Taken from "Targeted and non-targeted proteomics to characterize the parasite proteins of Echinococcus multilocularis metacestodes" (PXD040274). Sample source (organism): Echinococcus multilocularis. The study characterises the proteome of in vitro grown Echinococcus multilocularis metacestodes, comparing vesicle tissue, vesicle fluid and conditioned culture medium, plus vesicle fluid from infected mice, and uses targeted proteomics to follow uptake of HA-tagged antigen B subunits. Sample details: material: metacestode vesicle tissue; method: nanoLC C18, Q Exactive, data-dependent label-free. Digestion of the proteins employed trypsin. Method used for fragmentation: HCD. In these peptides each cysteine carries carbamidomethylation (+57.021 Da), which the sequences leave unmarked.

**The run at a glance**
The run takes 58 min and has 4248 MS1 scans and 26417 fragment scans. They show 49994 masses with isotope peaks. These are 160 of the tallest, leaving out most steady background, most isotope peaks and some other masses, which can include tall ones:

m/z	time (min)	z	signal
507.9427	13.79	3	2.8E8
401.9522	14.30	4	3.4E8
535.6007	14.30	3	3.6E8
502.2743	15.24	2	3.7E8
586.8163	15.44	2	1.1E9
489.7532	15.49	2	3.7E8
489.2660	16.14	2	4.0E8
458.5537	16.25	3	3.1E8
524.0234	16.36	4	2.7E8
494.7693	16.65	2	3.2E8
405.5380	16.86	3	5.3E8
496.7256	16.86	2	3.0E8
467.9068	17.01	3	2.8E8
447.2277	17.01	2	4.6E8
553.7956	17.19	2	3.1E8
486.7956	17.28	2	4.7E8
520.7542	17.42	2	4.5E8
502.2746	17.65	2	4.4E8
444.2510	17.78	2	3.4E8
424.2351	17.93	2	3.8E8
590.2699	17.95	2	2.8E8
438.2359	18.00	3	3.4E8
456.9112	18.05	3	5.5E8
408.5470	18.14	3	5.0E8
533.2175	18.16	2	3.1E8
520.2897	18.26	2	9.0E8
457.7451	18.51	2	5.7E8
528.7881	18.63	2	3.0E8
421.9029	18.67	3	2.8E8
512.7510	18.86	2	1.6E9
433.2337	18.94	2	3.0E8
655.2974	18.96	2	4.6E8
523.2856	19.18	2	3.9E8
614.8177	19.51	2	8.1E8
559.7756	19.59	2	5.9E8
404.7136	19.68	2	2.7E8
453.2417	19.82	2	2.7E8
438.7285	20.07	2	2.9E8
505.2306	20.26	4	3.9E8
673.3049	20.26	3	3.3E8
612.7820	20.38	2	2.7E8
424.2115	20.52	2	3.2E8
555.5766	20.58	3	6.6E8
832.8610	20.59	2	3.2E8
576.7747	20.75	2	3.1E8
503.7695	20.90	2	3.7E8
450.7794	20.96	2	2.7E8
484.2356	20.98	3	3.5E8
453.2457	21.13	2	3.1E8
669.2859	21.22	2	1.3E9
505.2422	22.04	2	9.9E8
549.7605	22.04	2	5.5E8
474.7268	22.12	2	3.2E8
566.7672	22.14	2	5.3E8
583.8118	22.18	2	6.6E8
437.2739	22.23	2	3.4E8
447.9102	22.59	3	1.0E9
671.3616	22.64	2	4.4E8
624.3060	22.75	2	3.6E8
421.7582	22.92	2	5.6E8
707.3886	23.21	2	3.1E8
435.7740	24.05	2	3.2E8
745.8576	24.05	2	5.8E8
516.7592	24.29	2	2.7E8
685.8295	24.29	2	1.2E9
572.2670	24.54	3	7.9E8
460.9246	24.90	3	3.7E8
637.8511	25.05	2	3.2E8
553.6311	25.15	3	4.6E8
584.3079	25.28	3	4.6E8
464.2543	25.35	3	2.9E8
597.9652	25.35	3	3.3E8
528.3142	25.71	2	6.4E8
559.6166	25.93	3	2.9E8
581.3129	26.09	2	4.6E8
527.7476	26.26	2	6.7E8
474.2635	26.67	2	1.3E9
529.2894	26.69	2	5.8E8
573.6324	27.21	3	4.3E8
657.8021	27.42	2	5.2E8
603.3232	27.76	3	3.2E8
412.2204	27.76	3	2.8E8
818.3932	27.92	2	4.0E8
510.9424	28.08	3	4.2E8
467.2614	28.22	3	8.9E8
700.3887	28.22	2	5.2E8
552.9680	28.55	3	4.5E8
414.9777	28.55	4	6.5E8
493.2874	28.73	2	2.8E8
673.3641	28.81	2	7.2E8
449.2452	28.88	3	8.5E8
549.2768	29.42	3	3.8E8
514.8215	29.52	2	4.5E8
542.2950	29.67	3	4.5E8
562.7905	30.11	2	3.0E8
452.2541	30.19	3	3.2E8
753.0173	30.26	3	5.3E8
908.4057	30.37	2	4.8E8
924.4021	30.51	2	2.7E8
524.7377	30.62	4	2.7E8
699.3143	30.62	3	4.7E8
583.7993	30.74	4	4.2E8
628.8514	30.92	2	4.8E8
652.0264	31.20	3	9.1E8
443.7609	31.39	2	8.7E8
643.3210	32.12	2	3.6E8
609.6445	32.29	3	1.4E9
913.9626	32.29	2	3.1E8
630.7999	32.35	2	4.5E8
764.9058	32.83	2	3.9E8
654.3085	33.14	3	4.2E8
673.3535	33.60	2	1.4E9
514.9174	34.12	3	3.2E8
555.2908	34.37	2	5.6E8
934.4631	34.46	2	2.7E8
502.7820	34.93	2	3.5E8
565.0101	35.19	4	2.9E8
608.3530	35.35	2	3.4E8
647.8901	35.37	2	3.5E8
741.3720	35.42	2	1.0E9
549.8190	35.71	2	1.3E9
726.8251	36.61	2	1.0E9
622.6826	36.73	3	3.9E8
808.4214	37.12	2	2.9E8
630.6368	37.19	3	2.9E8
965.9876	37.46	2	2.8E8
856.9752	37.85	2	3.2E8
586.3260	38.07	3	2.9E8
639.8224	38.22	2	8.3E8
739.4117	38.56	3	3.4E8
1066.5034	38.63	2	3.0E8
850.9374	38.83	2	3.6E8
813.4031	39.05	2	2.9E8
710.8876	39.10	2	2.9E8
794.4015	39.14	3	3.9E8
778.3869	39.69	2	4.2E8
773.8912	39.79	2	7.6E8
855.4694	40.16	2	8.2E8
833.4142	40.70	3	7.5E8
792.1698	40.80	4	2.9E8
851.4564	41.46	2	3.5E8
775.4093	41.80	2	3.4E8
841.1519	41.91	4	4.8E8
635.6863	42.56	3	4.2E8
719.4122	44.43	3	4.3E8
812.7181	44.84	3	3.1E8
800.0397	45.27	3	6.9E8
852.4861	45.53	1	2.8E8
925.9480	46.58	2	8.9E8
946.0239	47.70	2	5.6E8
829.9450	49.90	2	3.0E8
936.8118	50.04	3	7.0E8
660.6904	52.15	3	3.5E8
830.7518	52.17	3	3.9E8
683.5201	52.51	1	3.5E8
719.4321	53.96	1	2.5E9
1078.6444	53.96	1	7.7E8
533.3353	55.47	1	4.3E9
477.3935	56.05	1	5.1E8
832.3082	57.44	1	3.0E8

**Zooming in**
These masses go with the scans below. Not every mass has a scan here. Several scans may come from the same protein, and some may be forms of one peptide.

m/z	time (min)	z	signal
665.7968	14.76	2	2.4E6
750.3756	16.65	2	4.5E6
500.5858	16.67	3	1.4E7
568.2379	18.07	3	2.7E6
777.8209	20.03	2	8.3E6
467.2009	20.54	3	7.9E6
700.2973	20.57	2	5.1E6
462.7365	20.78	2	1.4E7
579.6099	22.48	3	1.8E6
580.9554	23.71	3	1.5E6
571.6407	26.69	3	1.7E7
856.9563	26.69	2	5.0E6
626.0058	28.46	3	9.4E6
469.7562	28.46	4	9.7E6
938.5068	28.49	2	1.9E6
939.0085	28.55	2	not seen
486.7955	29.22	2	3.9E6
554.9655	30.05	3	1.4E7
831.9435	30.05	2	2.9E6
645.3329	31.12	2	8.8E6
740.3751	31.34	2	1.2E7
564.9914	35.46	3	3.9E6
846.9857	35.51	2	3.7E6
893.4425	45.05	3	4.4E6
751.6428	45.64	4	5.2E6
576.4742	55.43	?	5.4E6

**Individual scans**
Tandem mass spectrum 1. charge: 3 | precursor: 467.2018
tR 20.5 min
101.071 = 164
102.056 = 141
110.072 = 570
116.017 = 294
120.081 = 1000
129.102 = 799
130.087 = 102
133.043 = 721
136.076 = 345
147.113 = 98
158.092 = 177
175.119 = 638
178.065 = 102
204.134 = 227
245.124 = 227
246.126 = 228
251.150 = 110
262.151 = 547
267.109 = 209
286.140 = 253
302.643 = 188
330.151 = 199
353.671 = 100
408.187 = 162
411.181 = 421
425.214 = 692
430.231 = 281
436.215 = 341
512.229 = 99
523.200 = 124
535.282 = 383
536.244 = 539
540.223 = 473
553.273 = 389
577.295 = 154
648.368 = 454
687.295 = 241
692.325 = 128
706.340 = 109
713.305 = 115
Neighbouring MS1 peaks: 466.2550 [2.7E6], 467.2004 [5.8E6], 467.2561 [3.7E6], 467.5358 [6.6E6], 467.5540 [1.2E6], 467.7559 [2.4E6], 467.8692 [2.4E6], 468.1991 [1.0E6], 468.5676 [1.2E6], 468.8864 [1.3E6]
Assignment: CLHEFCQYSR (prob. 99%)
Identified fragments:
101.07 → imm(Q)
102.06 → imm(E)
110.07 → imm(H)
120.08 → imm(F)
133.04 → a1
136.08 → imm(Y)
158.09 → y1-NH3
175.12 → y1
245.12 → y2-NH3
246.13 → a2
251.15 → internal LH
262.15 → y2
267.11 → internal HE
408.19 → y3-NH3
411.18 → b3
425.21 → y3
512.23 → a4
536.24 → y4-NH3
540.22 → b4
553.27 → y4
687.30 → b5
713.31 → y5

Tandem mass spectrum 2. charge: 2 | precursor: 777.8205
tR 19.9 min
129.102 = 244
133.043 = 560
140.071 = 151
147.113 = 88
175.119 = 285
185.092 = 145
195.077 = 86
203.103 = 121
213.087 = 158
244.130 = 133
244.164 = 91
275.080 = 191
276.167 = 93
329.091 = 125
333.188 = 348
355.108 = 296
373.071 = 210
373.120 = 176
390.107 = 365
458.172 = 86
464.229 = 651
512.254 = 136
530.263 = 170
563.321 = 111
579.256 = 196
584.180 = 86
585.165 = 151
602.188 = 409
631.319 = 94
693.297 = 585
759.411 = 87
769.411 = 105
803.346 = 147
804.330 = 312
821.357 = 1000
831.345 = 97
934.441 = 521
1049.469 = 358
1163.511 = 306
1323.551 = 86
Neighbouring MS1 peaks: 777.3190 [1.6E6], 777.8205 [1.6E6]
Assignment: ETCNDIQNDMGTR picked at isotope +1 (prob. 99%)
Identified fragments:
133.04 → imm(C(cam))
175.12 → y1
203.10 → a2
213.09 → b2-H2O
275.08 → internal CN
276.17 → y2
333.19 → y3
373.12 → b3-H2O
390.11 → internal CND
464.23 → y4
579.26 → y5
602.19 → b5-H2O
693.30 → y6
803.35 → y7-H2O
804.33 → y7-NH3
821.36 → y7
934.44 → y8
1049.47 → y9
1163.51 → y10
1323.55 → y11

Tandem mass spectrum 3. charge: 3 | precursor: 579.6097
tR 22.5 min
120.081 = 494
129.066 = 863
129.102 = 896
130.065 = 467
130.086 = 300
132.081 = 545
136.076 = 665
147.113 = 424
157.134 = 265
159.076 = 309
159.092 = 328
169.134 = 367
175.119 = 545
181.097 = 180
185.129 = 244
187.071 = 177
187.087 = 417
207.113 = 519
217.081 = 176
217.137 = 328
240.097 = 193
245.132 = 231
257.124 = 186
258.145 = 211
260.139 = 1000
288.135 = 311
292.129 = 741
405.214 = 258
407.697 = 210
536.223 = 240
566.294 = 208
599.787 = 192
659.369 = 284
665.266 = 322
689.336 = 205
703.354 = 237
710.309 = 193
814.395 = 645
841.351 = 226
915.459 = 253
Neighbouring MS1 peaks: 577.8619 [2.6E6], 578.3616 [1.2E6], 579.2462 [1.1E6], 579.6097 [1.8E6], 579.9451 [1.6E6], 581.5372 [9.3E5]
Assignment: TWSFQQQQHYQQK (prob. 90%)
Identified fragments:
120.08 → imm(F)
129.10 → y1-H2O
130.09 → y1-NH3
136.08 → imm(Y)
147.11 → y1
159.09 → imm(W)
258.15 → y2-NH3
260.14 → a2
288.14 → b2
407.70 → y6-NH3^2+
566.29 → y4
599.79 → y9-NH3^2+
703.35 → y5
814.40 → y6-NH3

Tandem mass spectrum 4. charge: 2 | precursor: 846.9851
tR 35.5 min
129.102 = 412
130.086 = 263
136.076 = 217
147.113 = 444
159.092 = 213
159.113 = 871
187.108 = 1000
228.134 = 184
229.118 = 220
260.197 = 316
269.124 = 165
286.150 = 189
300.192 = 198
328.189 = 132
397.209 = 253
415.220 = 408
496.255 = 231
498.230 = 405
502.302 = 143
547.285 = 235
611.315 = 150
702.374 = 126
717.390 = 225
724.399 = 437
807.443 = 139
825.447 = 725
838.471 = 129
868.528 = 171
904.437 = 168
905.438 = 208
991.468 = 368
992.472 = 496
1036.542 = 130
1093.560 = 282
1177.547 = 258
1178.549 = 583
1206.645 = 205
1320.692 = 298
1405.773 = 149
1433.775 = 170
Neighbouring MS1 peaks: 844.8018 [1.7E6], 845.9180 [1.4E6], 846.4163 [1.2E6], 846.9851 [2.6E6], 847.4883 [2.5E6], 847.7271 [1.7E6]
Assignment: REPDIITPNGLNLIK (prob. 99%)
Identified fragments:
129.10 → y1-H2O
130.09 → y1-NH3
147.11 → y1
228.13 → internal LN
229.12 → internal DI
260.20 → y2
269.12 → b2-NH3
286.15 → b2
496.26 → internal PNGLN
498.23 → b4
547.29 → b10^2+
611.32 → b5
717.39 → b13^2+
724.40 → b6
807.44 → b7-H2O
825.45 → b7
838.47 → p-NH3^2+
868.53 → y8
1036.54 → b9
1093.56 → b10
1206.65 → b11
1320.69 → b12
1405.77 → a13
1433.78 → b13
Probable second peptide in the scan: SVLDVWSSDEANQIK, charge 2, m/z 845.92; its peaks: b2 187.11, b3 300.19, b4 415.22, y4 502.30, y6 702.37, y8 904.44, y9 991.47, y10 1177.55

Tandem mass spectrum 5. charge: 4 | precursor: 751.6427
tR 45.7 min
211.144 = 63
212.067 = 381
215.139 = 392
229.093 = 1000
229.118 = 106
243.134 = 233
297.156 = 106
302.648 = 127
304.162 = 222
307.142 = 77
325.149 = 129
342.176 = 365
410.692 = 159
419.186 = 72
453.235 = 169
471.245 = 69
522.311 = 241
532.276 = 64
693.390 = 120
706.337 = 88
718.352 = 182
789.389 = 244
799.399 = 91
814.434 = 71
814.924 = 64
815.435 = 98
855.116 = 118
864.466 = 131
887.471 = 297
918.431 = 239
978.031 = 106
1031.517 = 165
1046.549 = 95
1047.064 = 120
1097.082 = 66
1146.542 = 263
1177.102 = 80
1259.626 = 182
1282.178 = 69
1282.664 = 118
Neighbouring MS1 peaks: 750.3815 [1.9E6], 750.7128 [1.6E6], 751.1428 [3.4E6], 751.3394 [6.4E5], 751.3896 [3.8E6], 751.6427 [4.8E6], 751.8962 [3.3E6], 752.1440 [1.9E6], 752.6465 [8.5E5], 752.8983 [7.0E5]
Assignment: NNLPPICTHNIVQDNIDLVLCNLRR picked at isotope +2 (prob. 90%)
Identified fragments:
211.14 → internal LP
212.07 → b2-NH3
229.09 → b2
229.12 → internal ID
325.15 → b3-NH3
342.18 → b3
522.31 → y8^2+
693.39 → y11^2+
706.34 → internal PPICTH
814.43 → y6-NH3
814.92 → y13^2+
815.44 → y6-NH3 iso1
855.12 → y21^3+
864.47 → y14^2+
887.47 → y22^3+
978.03 → y16^2+
1046.55 → y17^2+
1097.08 → y18^2+
1177.10 → y19^2+
1282.18 → y21^2+

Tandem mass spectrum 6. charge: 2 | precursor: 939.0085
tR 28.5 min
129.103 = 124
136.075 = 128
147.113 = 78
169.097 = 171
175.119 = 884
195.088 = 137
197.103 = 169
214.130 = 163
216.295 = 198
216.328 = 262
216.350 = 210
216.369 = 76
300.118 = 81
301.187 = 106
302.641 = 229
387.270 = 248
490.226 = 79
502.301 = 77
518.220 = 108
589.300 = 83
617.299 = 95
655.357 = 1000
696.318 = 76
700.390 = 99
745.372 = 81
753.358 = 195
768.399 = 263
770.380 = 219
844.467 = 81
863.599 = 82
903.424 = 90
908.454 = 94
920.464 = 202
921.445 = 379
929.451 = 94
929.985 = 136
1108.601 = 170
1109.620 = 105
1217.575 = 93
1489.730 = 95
Assignment: GRIPTGADVLHQEDIVR picked at isotope +1 (prob. 85%)
Identified fragments:
175.12 → y1
197.10 → b2-NH3
214.13 → b2
387.27 → y3
502.30 → y4
745.37 → b14^2+
768.40 → b8
929.99 → p-NH3^2+
1108.60 → y9
1489.73 → b14

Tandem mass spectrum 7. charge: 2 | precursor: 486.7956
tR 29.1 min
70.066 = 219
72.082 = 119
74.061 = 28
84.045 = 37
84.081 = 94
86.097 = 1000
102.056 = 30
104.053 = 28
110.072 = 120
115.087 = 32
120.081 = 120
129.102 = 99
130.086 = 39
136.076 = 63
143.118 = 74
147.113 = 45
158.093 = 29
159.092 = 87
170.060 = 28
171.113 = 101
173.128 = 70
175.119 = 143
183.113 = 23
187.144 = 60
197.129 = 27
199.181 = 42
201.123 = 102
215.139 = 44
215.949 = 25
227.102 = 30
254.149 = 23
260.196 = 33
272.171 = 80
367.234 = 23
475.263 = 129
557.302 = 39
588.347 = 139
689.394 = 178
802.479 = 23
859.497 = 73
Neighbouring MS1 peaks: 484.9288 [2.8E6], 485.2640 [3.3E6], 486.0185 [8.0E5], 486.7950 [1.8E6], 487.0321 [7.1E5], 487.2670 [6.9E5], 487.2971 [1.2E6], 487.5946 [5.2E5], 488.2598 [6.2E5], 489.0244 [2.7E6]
Assignment: LGLTLSNVR (prob. 99%)
Identified fragments:
72.08 → imm(V)
74.06 → imm(T)
86.10 → imm(L/I)
143.12 → a2
158.09 → y1-NH3
171.11 → b2
173.13 → internal LS-CO
175.12 → y1
183.11 → internal LS-H2O
187.14 → internal LT-CO
197.13 → internal LT-H2O
201.12 → internal LS
215.14 → internal LT
367.23 → b4-H2O
475.26 → y4
588.35 → y5
689.39 → y6
802.48 → y7
859.50 → y8

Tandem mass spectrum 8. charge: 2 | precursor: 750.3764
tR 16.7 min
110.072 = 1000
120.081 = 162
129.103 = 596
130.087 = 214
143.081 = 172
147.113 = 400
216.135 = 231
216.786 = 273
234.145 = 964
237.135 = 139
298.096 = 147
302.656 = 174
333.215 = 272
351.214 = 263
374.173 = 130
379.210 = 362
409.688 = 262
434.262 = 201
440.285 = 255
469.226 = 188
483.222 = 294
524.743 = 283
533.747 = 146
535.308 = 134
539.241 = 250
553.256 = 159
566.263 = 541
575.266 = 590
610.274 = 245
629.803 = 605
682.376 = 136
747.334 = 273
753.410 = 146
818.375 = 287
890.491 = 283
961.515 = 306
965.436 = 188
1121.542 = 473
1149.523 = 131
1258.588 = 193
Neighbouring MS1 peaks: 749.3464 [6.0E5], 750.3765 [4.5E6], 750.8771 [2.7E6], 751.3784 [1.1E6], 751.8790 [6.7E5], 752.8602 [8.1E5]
Assignment: AAVHCAHAFTTVSK (prob. 99%)
Identified fragments:
110.07 → imm(H)
120.08 → imm(F)
129.10 → y1-H2O
130.09 → y1-NH3
143.08 → b2
147.11 → y1
216.14 → y2-H2O
234.15 → y2
237.14 → internal VH
298.10 → internal HC
333.22 → y3
351.21 → a4
374.17 → b7^2+
379.21 → b4
409.69 → b8^2+
434.26 → y4
483.22 → b9^2+
524.74 → b10-H2O^2+
533.75 → b10^2+
535.31 → y5
539.24 → b5
575.27 → b11-H2O^2+
610.27 → b6
629.80 → y11^2+
682.38 → y6
747.33 → b7
753.41 → y7
818.38 → b8
961.52 → y9
965.44 → b9
1121.54 → y10
1149.52 → b11-H2O
1258.59 → y11

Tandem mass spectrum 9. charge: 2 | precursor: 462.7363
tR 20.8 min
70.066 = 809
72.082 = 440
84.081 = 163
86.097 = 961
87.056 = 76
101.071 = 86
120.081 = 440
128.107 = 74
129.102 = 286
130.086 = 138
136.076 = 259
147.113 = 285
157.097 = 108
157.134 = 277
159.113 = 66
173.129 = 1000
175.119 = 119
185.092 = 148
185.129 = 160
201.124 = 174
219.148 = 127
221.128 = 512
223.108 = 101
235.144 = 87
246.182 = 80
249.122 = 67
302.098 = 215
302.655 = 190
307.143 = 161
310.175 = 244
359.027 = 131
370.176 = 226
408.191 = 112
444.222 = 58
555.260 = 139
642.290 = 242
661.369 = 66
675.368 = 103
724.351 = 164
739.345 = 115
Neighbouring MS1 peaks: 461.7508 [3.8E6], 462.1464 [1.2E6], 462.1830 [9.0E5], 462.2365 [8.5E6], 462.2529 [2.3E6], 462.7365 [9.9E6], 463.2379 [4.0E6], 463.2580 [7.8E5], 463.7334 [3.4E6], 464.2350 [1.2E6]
Assignment: LAPSFTCK picked at isotope +1 (prob. 90%)
Identified fragments:
70.07 → imm(P)
84.08 → imm(K-NH3)
86.10 → imm(L/I)
120.08 → imm(F)
129.10 → y1-H2O
130.09 → y1-NH3
147.11 → y1
157.10 → internal PS-CO
157.13 → a2
185.09 → internal PS
185.13 → b2
221.13 → internal FT-CO
249.12 → internal FT
307.14 → y2
370.18 → y6^2+
408.19 → y3
555.26 → y4
642.29 → y5
739.35 → y6

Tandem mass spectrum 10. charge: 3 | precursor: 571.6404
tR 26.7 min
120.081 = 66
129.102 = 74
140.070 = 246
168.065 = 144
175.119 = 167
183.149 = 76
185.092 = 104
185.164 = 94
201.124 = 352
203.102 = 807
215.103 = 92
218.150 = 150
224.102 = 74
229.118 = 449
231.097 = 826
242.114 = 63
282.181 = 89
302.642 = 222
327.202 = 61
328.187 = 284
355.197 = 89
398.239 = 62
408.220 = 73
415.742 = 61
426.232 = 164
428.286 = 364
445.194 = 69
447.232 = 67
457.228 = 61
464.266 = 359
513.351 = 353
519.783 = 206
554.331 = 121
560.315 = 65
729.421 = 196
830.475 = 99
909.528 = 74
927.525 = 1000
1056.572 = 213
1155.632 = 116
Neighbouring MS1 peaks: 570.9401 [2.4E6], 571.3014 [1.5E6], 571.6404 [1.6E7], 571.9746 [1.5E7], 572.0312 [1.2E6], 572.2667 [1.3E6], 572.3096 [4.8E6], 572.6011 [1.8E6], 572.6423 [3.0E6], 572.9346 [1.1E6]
Assignment: TEVDIVEPTSEPLKR (prob. 99%)
Identified fragments:
175.12 → y1
201.12 → internal EV-CO
203.10 → a2
215.10 → internal VD
229.12 → internal EV
231.10 → b2
328.19 → internal VDI
415.74 → y7^2+
445.19 → b4
457.23 → internal EVDI
464.27 → y8^2+
513.35 → y4
519.78 → y9-H2O^2+
729.42 → y6
830.48 → y7
909.53 → y8-H2O
927.53 → y8
1056.57 → y9
1155.63 → y10

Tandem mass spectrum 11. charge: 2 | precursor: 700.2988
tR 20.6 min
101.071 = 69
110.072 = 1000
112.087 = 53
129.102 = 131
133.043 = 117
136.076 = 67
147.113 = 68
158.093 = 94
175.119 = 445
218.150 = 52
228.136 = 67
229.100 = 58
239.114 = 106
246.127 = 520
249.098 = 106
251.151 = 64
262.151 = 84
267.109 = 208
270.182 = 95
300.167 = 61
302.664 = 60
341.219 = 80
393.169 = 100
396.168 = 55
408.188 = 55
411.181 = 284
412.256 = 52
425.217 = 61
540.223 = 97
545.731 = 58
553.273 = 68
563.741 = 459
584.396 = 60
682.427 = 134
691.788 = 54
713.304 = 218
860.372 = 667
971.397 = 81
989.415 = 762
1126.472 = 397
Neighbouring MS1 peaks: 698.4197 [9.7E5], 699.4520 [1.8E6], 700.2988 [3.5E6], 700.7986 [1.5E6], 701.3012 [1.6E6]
The same neutral mass as scan 1, at another charge and at about the same time. Shared peaks include scan 1's b3, b4, y1, y2, y3, y4 and y5.
Assignment: CLHEFCQYSR (prob. 99%)
Identified fragments:
101.07 → imm(Q)
110.07 → imm(H)
112.09 → imm(R-NH3)
133.04 → a1
136.08 → imm(Y)
158.09 → y1-NH3
175.12 → y1
239.11 → internal HE-CO
246.13 → a2
249.10 → internal HE-H2O
251.15 → internal LH
262.15 → y2
267.11 → internal HE
393.17 → b3-H2O
408.19 → y3-NH3
411.18 → b3
425.22 → y3
540.22 → b4
553.27 → y4
563.74 → y8^2+
691.79 → p-NH3^2+
713.30 → y5
860.37 → y6
971.40 → y7-H2O
989.42 → y7
1126.47 → y8

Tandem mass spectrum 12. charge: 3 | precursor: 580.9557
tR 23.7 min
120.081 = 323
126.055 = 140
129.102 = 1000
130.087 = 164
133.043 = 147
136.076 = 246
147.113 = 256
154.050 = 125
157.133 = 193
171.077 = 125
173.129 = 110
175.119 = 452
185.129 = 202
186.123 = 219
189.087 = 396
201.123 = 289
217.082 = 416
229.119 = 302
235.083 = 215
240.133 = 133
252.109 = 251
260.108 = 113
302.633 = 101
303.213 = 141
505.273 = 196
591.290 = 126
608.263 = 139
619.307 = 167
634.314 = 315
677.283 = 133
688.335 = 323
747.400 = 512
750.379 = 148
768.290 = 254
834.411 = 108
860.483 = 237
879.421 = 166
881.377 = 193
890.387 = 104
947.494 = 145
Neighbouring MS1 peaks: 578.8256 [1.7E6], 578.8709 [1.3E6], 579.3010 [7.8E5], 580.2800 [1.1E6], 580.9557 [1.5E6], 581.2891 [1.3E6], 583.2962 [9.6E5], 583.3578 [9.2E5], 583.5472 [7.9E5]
Assignment: NHPMQCLILESDRK (prob. 99%)
Identified fragments:
129.10 → y1-H2O
130.09 → y1-NH3
133.04 → imm(C(cam))
147.11 → y1
235.08 → b2-NH3
252.11 → b2
303.21 → y2
505.27 → y4
608.26 → b5
634.31 → y5
688.34 → y11-NH3^2+
747.40 → y6
768.29 → b6
860.48 → y7
881.38 → b7

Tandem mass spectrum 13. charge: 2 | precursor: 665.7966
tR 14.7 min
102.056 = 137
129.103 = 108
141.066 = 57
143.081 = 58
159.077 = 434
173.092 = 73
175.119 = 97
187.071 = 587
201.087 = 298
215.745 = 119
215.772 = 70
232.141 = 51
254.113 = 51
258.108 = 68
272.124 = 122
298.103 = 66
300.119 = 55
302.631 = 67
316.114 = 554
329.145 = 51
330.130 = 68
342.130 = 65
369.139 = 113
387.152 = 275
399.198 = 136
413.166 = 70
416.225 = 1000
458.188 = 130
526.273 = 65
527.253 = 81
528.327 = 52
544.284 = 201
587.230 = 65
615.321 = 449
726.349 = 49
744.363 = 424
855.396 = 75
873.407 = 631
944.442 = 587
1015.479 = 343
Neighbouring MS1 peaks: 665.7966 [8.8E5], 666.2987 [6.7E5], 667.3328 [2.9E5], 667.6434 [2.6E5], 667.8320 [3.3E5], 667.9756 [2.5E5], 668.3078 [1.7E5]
Assignment: DAEAAEEAQPSGR (prob. 99%)
Identified fragments:
102.06 → imm(E)
143.08 → internal AA
159.08 → a2
173.09 → internal AE-CO
175.12 → y1
187.07 → b2
201.09 → internal AE
232.14 → y2
254.11 → internal AEA-H2O
272.12 → internal AEA
298.10 → b3-H2O
316.11 → b3
329.15 → internal EAQ
330.13 → internal AEE
369.14 → b4-H2O
387.15 → b4
399.20 → y4-NH3
416.23 → y4
458.19 → b5
526.27 → y5-H2O
527.25 → y5-NH3
544.28 → y5
587.23 → b6
615.32 → y6
726.35 → y7-H2O
744.36 → y7
855.40 → y8-H2O
873.41 → y8
944.44 → y9
1015.48 → y10

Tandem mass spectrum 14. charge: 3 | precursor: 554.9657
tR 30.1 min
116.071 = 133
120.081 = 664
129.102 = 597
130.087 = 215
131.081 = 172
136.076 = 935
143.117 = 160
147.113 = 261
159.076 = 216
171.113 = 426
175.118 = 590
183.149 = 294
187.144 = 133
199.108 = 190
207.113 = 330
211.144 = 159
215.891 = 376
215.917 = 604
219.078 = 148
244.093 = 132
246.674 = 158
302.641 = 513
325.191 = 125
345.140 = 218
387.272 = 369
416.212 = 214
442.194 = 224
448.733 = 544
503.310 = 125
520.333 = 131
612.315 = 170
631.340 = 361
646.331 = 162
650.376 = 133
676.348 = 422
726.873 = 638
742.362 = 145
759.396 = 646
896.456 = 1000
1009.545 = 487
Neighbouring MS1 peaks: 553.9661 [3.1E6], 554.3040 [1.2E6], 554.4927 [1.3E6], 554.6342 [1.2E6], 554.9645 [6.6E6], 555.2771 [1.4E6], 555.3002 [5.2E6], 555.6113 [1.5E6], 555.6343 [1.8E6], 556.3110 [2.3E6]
Assignment: IPTGADVLHQEDIVR (prob. 99%)
Identified fragments:
131.08 → internal TG-CO
159.08 → internal TG
171.11 → internal PT-CO
175.12 → y1
183.15 → a2
199.11 → internal PT
211.14 → b2
244.09 → internal GAD
345.14 → internal TGAD
387.27 → y3
442.19 → internal PTGAD
448.73 → y7^2+
612.32 → y10^2+
631.34 → y5
676.35 → y12^2+
726.87 → y13^2+
742.36 → y6-NH3
759.40 → y6
896.46 → y7
1009.55 → y8

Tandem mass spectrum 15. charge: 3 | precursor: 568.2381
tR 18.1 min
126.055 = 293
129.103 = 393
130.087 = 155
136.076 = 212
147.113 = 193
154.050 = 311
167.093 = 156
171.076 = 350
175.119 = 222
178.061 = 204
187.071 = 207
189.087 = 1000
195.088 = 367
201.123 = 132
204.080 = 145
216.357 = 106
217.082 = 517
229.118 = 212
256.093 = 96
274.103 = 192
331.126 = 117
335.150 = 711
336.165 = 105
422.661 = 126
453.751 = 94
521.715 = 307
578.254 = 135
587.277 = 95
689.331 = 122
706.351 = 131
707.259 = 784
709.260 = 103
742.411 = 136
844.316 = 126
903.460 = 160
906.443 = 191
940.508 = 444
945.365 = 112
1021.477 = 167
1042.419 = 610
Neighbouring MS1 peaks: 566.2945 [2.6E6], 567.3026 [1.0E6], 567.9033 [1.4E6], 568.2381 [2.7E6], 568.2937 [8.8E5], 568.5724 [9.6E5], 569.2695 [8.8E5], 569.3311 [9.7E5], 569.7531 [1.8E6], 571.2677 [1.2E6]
Assignment: SEGSGELPTHPCDCR picked at isotope +1 (prob. 99%)
Identified fragments:
175.12 → y1
187.07 → internal EG
189.09 → a2
217.08 → b2
256.09 → b3-H2O
274.10 → b3
331.13 → internal EGSG
335.15 → y2
336.17 → internal PTH
422.66 → y6^2+
521.72 → y8^2+
578.25 → y9^2+
707.26 → y5
844.32 → y6
945.37 → y7
1042.42 → y8

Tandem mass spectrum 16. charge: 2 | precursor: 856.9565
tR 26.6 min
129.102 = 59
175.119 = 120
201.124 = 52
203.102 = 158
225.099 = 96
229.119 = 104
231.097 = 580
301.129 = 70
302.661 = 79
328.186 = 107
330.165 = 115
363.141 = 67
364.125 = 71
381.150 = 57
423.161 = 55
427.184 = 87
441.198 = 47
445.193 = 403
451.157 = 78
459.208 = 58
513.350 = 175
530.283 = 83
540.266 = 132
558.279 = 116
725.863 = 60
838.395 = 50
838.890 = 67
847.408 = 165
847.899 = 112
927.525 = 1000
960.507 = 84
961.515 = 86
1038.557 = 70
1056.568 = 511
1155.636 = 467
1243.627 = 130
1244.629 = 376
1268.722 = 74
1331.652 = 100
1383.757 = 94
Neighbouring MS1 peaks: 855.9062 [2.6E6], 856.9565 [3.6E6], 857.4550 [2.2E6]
The same neutral mass as scan 10, in a different charge state and at about the same time. The peaks in common include that scan's b2, b4, y1, y4, y8, y9 and y10.
Assignment: TEVDIVEPTSEPLKR (prob. 99%)
Identified fragments:
175.12 → y1
201.12 → internal EV-CO
203.10 → a2
229.12 → internal EV
231.10 → b2
328.19 → internal VDI
330.17 → b3
427.18 → b4-H2O
445.19 → b4
513.35 → y4
530.28 → a5
540.27 → b5-H2O
558.28 → b5
927.53 → y8
1038.56 → y9-H2O
1056.57 → y9
1155.64 → y10
1268.72 → y11
1383.76 → y12

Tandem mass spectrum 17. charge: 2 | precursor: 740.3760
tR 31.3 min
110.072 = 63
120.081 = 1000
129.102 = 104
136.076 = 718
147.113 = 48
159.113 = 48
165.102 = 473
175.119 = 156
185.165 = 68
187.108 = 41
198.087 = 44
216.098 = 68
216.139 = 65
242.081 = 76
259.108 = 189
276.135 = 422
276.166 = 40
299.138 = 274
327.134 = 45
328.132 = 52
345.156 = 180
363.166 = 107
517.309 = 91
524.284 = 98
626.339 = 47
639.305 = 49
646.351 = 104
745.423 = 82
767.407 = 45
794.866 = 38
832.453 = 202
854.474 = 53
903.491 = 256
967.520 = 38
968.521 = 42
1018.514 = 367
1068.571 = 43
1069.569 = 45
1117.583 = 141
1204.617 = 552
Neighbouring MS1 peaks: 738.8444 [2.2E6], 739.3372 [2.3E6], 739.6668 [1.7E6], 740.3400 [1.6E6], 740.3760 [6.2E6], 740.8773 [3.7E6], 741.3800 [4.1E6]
Assignment: FQSVDASVEQLTR (prob. 99%)
Identified fragments:
120.08 → imm(F)
159.11 → internal SV-CO
175.12 → y1
187.11 → internal SV
198.09 → internal QS-H2O
216.10 → internal QS
259.11 → b2-NH3
276.14 → b2
276.17 → y2
345.16 → b3-H2O
363.17 → b3
517.31 → y4
646.35 → y5
745.42 → y6
832.45 → y7
903.49 → y8
1018.51 → y9
1117.58 → y10
1204.62 → y11

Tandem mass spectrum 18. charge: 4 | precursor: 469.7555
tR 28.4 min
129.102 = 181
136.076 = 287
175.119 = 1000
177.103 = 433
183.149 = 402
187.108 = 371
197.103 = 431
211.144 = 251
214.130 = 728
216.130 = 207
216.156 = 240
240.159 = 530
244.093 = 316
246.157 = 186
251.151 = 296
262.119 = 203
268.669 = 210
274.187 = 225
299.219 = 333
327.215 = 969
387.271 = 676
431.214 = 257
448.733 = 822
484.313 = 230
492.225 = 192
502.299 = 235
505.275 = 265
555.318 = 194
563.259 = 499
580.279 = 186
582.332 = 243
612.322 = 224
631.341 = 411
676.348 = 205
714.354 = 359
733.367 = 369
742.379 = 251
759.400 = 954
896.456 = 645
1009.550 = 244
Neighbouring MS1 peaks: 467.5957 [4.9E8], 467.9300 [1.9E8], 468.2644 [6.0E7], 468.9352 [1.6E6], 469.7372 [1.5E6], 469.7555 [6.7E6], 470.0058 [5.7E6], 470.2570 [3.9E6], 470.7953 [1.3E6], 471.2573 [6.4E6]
Relative to scan 14, this peptide measures about 213.12 Da heavier. Recurring here: scan 14's y3, y5, y6, y7, y7^2+, y8, y10^2+ and y12^2+.
Assignment: GRIPTGADVLHQEDIVR (prob. 99%)
Identified fragments:
175.12 → y1
183.15 → internal IP-CO
197.10 → b2-NH3
211.14 → internal IP
214.13 → b2
244.09 → internal GAD
251.15 → internal LH
274.19 → y2
299.22 → a3
327.22 → b3
387.27 → y3
448.73 → y7^2+
502.30 → y4
505.28 → y8^2+
582.33 → b6
612.32 → y10^2+
631.34 → y5
676.35 → y12^2+
742.38 → y6-NH3
759.40 → y6
896.46 → y7
1009.55 → y8

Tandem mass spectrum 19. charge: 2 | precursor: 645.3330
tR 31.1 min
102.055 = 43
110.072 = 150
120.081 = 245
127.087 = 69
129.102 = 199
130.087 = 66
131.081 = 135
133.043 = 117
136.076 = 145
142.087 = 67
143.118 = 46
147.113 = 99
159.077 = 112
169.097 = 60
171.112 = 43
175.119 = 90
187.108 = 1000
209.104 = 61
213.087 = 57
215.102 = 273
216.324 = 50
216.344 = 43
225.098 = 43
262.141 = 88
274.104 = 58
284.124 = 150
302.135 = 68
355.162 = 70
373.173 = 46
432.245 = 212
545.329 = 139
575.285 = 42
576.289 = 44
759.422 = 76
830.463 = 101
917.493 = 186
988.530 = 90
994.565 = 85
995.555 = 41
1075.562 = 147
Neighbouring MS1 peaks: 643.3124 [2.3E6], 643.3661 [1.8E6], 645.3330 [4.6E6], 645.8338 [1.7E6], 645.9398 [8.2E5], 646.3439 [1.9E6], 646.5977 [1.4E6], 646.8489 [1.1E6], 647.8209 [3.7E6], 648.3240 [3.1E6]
Assignment: DVSASADVLGLDK (prob. 99%)
Identified fragments:
129.10 → y1-H2O
130.09 → y1-NH3
131.08 → internal SA-CO
143.12 → internal LG-CO
147.11 → y1
159.08 → internal SA
171.11 → internal LG
187.11 → a2
215.10 → b2
262.14 → y2
274.10 → internal SAD
284.12 → b3-H2O
302.14 → b3
355.16 → b4-H2O
373.17 → b4
432.25 → y4
545.33 → y5
759.42 → y7
830.46 → y8
917.49 → y9
988.53 → y10
1075.56 → y11

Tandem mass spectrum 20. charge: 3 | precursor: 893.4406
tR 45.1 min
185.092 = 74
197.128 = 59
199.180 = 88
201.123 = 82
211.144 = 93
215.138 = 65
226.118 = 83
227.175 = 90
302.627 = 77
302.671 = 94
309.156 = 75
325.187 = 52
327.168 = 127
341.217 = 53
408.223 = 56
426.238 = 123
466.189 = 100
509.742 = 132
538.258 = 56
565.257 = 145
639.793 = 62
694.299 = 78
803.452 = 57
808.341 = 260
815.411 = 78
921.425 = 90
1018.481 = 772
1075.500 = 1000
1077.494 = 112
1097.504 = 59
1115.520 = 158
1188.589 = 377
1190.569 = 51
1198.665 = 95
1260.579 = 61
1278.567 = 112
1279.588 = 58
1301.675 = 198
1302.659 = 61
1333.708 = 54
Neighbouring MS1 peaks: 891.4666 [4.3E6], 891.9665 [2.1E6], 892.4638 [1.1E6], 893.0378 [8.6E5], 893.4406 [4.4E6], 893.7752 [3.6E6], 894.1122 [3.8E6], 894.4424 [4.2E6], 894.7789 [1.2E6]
Assignment: AATTVEELGDQYVLIGPLNEVCMR (prob. 99%)
Identified fragments:
199.18 → internal LI-CO
201.12 → internal TV
211.14 → internal PL
226.12 → b3-H2O
227.18 → internal LI
325.19 → internal PLN
327.17 → b4-H2O
426.24 → b5-H2O
466.19 → y3
509.74 → y8^2+
538.26 → y9^2+
565.26 → y4
694.30 → y5
808.34 → y6
815.41 → b8
921.43 → y7
1018.48 → y8
1075.50 → y9
1097.50 → b11-H2O
1115.52 → b11
1188.59 → y10
1260.58 → b12-H2O
1301.68 → y11

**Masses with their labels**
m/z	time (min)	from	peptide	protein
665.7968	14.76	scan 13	DAEAAEEAQPSGR	Nicotinamide mononucleotide adenylyltransferase (A0A068YDQ0)
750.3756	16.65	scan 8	AAVHCAHAFTTVSK	Glycogen [starch] synthase (A0A068YCT3)
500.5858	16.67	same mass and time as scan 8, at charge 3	AAVHCAHAFTTVSK	Glycogen [starch] synthase (A0A068YCT3)
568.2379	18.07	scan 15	SEGSGELPTHPCDCR picked at isotope +1	Nicotinamide mononucleotide adenylyltransferase (A0A068YDQ0)
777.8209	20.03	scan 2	ETCNDIQNDMGTR picked at isotope +1	Glycogen [starch] synthase (A0A068YCT3)
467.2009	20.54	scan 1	CLHEFCQYSR	Glycogen [starch] synthase (A0A068YCT3)
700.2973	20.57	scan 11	CLHEFCQYSR	Glycogen [starch] synthase (A0A068YCT3)
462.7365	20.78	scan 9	LAPSFTCK picked at isotope +1	EmTRX
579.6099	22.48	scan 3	TWSFQQQQHYQQK	Nicotinamide mononucleotide adenylyltransferase (A0A068YDQ0)
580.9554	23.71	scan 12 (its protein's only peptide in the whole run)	NHPMQCLILESDRK	RING-type E3 ubiquitin transferase (A0A068YBZ9) (rests on one peptide)
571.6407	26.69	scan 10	TEVDIVEPTSEPLKR	Glycogen [starch] synthase (A0A068YCT3)
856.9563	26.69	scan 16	TEVDIVEPTSEPLKR	Glycogen [starch] synthase (A0A068YCT3)
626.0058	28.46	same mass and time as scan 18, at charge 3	GRIPTGADVLHQEDIVR	Glycogen [starch] synthase (A0A068YCT3)
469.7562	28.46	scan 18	GRIPTGADVLHQEDIVR	Glycogen [starch] synthase (A0A068YCT3)
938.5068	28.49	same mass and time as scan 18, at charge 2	GRIPTGADVLHQEDIVR	Glycogen [starch] synthase (A0A068YCT3)
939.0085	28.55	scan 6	GRIPTGADVLHQEDIVR picked at isotope +1	Glycogen [starch] synthase (A0A068YCT3)
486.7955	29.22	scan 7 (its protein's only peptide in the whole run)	LGLTLSNVR	Small ubiquitin-related modifier (A0A068Y030) (rests on one peptide)
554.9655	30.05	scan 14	IPTGADVLHQEDIVR	Glycogen [starch] synthase (A0A068YCT3)
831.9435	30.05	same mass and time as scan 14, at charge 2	IPTGADVLHQEDIVR	Glycogen [starch] synthase (A0A068YCT3)
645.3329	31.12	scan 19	DVSASADVLGLDK	Glycogen [starch] synthase (A0A068YCT3)
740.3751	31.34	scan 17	FQSVDASVEQLTR	Glycogen [starch] synthase (A0A068YCT3)
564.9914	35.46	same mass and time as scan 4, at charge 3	REPDIITPNGLNLIK	Glycogen [starch] synthase (A0A068YCT3)
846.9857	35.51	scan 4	REPDIITPNGLNLIK	Glycogen [starch] synthase (A0A068YCT3)
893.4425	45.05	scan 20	AATTVEELGDQYVLIGPLNEVCMR	Glycogen [starch] synthase (A0A068YCT3)
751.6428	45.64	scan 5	NNLPPICTHNIVQDNIDLVLCNLRR picked at isotope +2	Glycogen [starch] synthase (A0A068YCT3)
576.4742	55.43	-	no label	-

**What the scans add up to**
- Scans 1, 2, 4, 5, 6, 8, 10, 11, 14, 16, 17, 18, 19 and 20: 11 peptides of Glycogen [starch] synthase (EmuJ_001029800, A0A068YCT3). These scans cover residues 13-25, 59-97, 260-273, 285-299, 404-416, 424-440, 451-475 and 570-592 of its 827 residues.
- Scans 3, 13 and 15: 3 peptides of Nicotinamide mononucleotide adenylyltransferase (EmuJ_001062300, A0A068YDQ0). These scans cover residues 189-203, 245-257 and 424-436 of its 624 residues.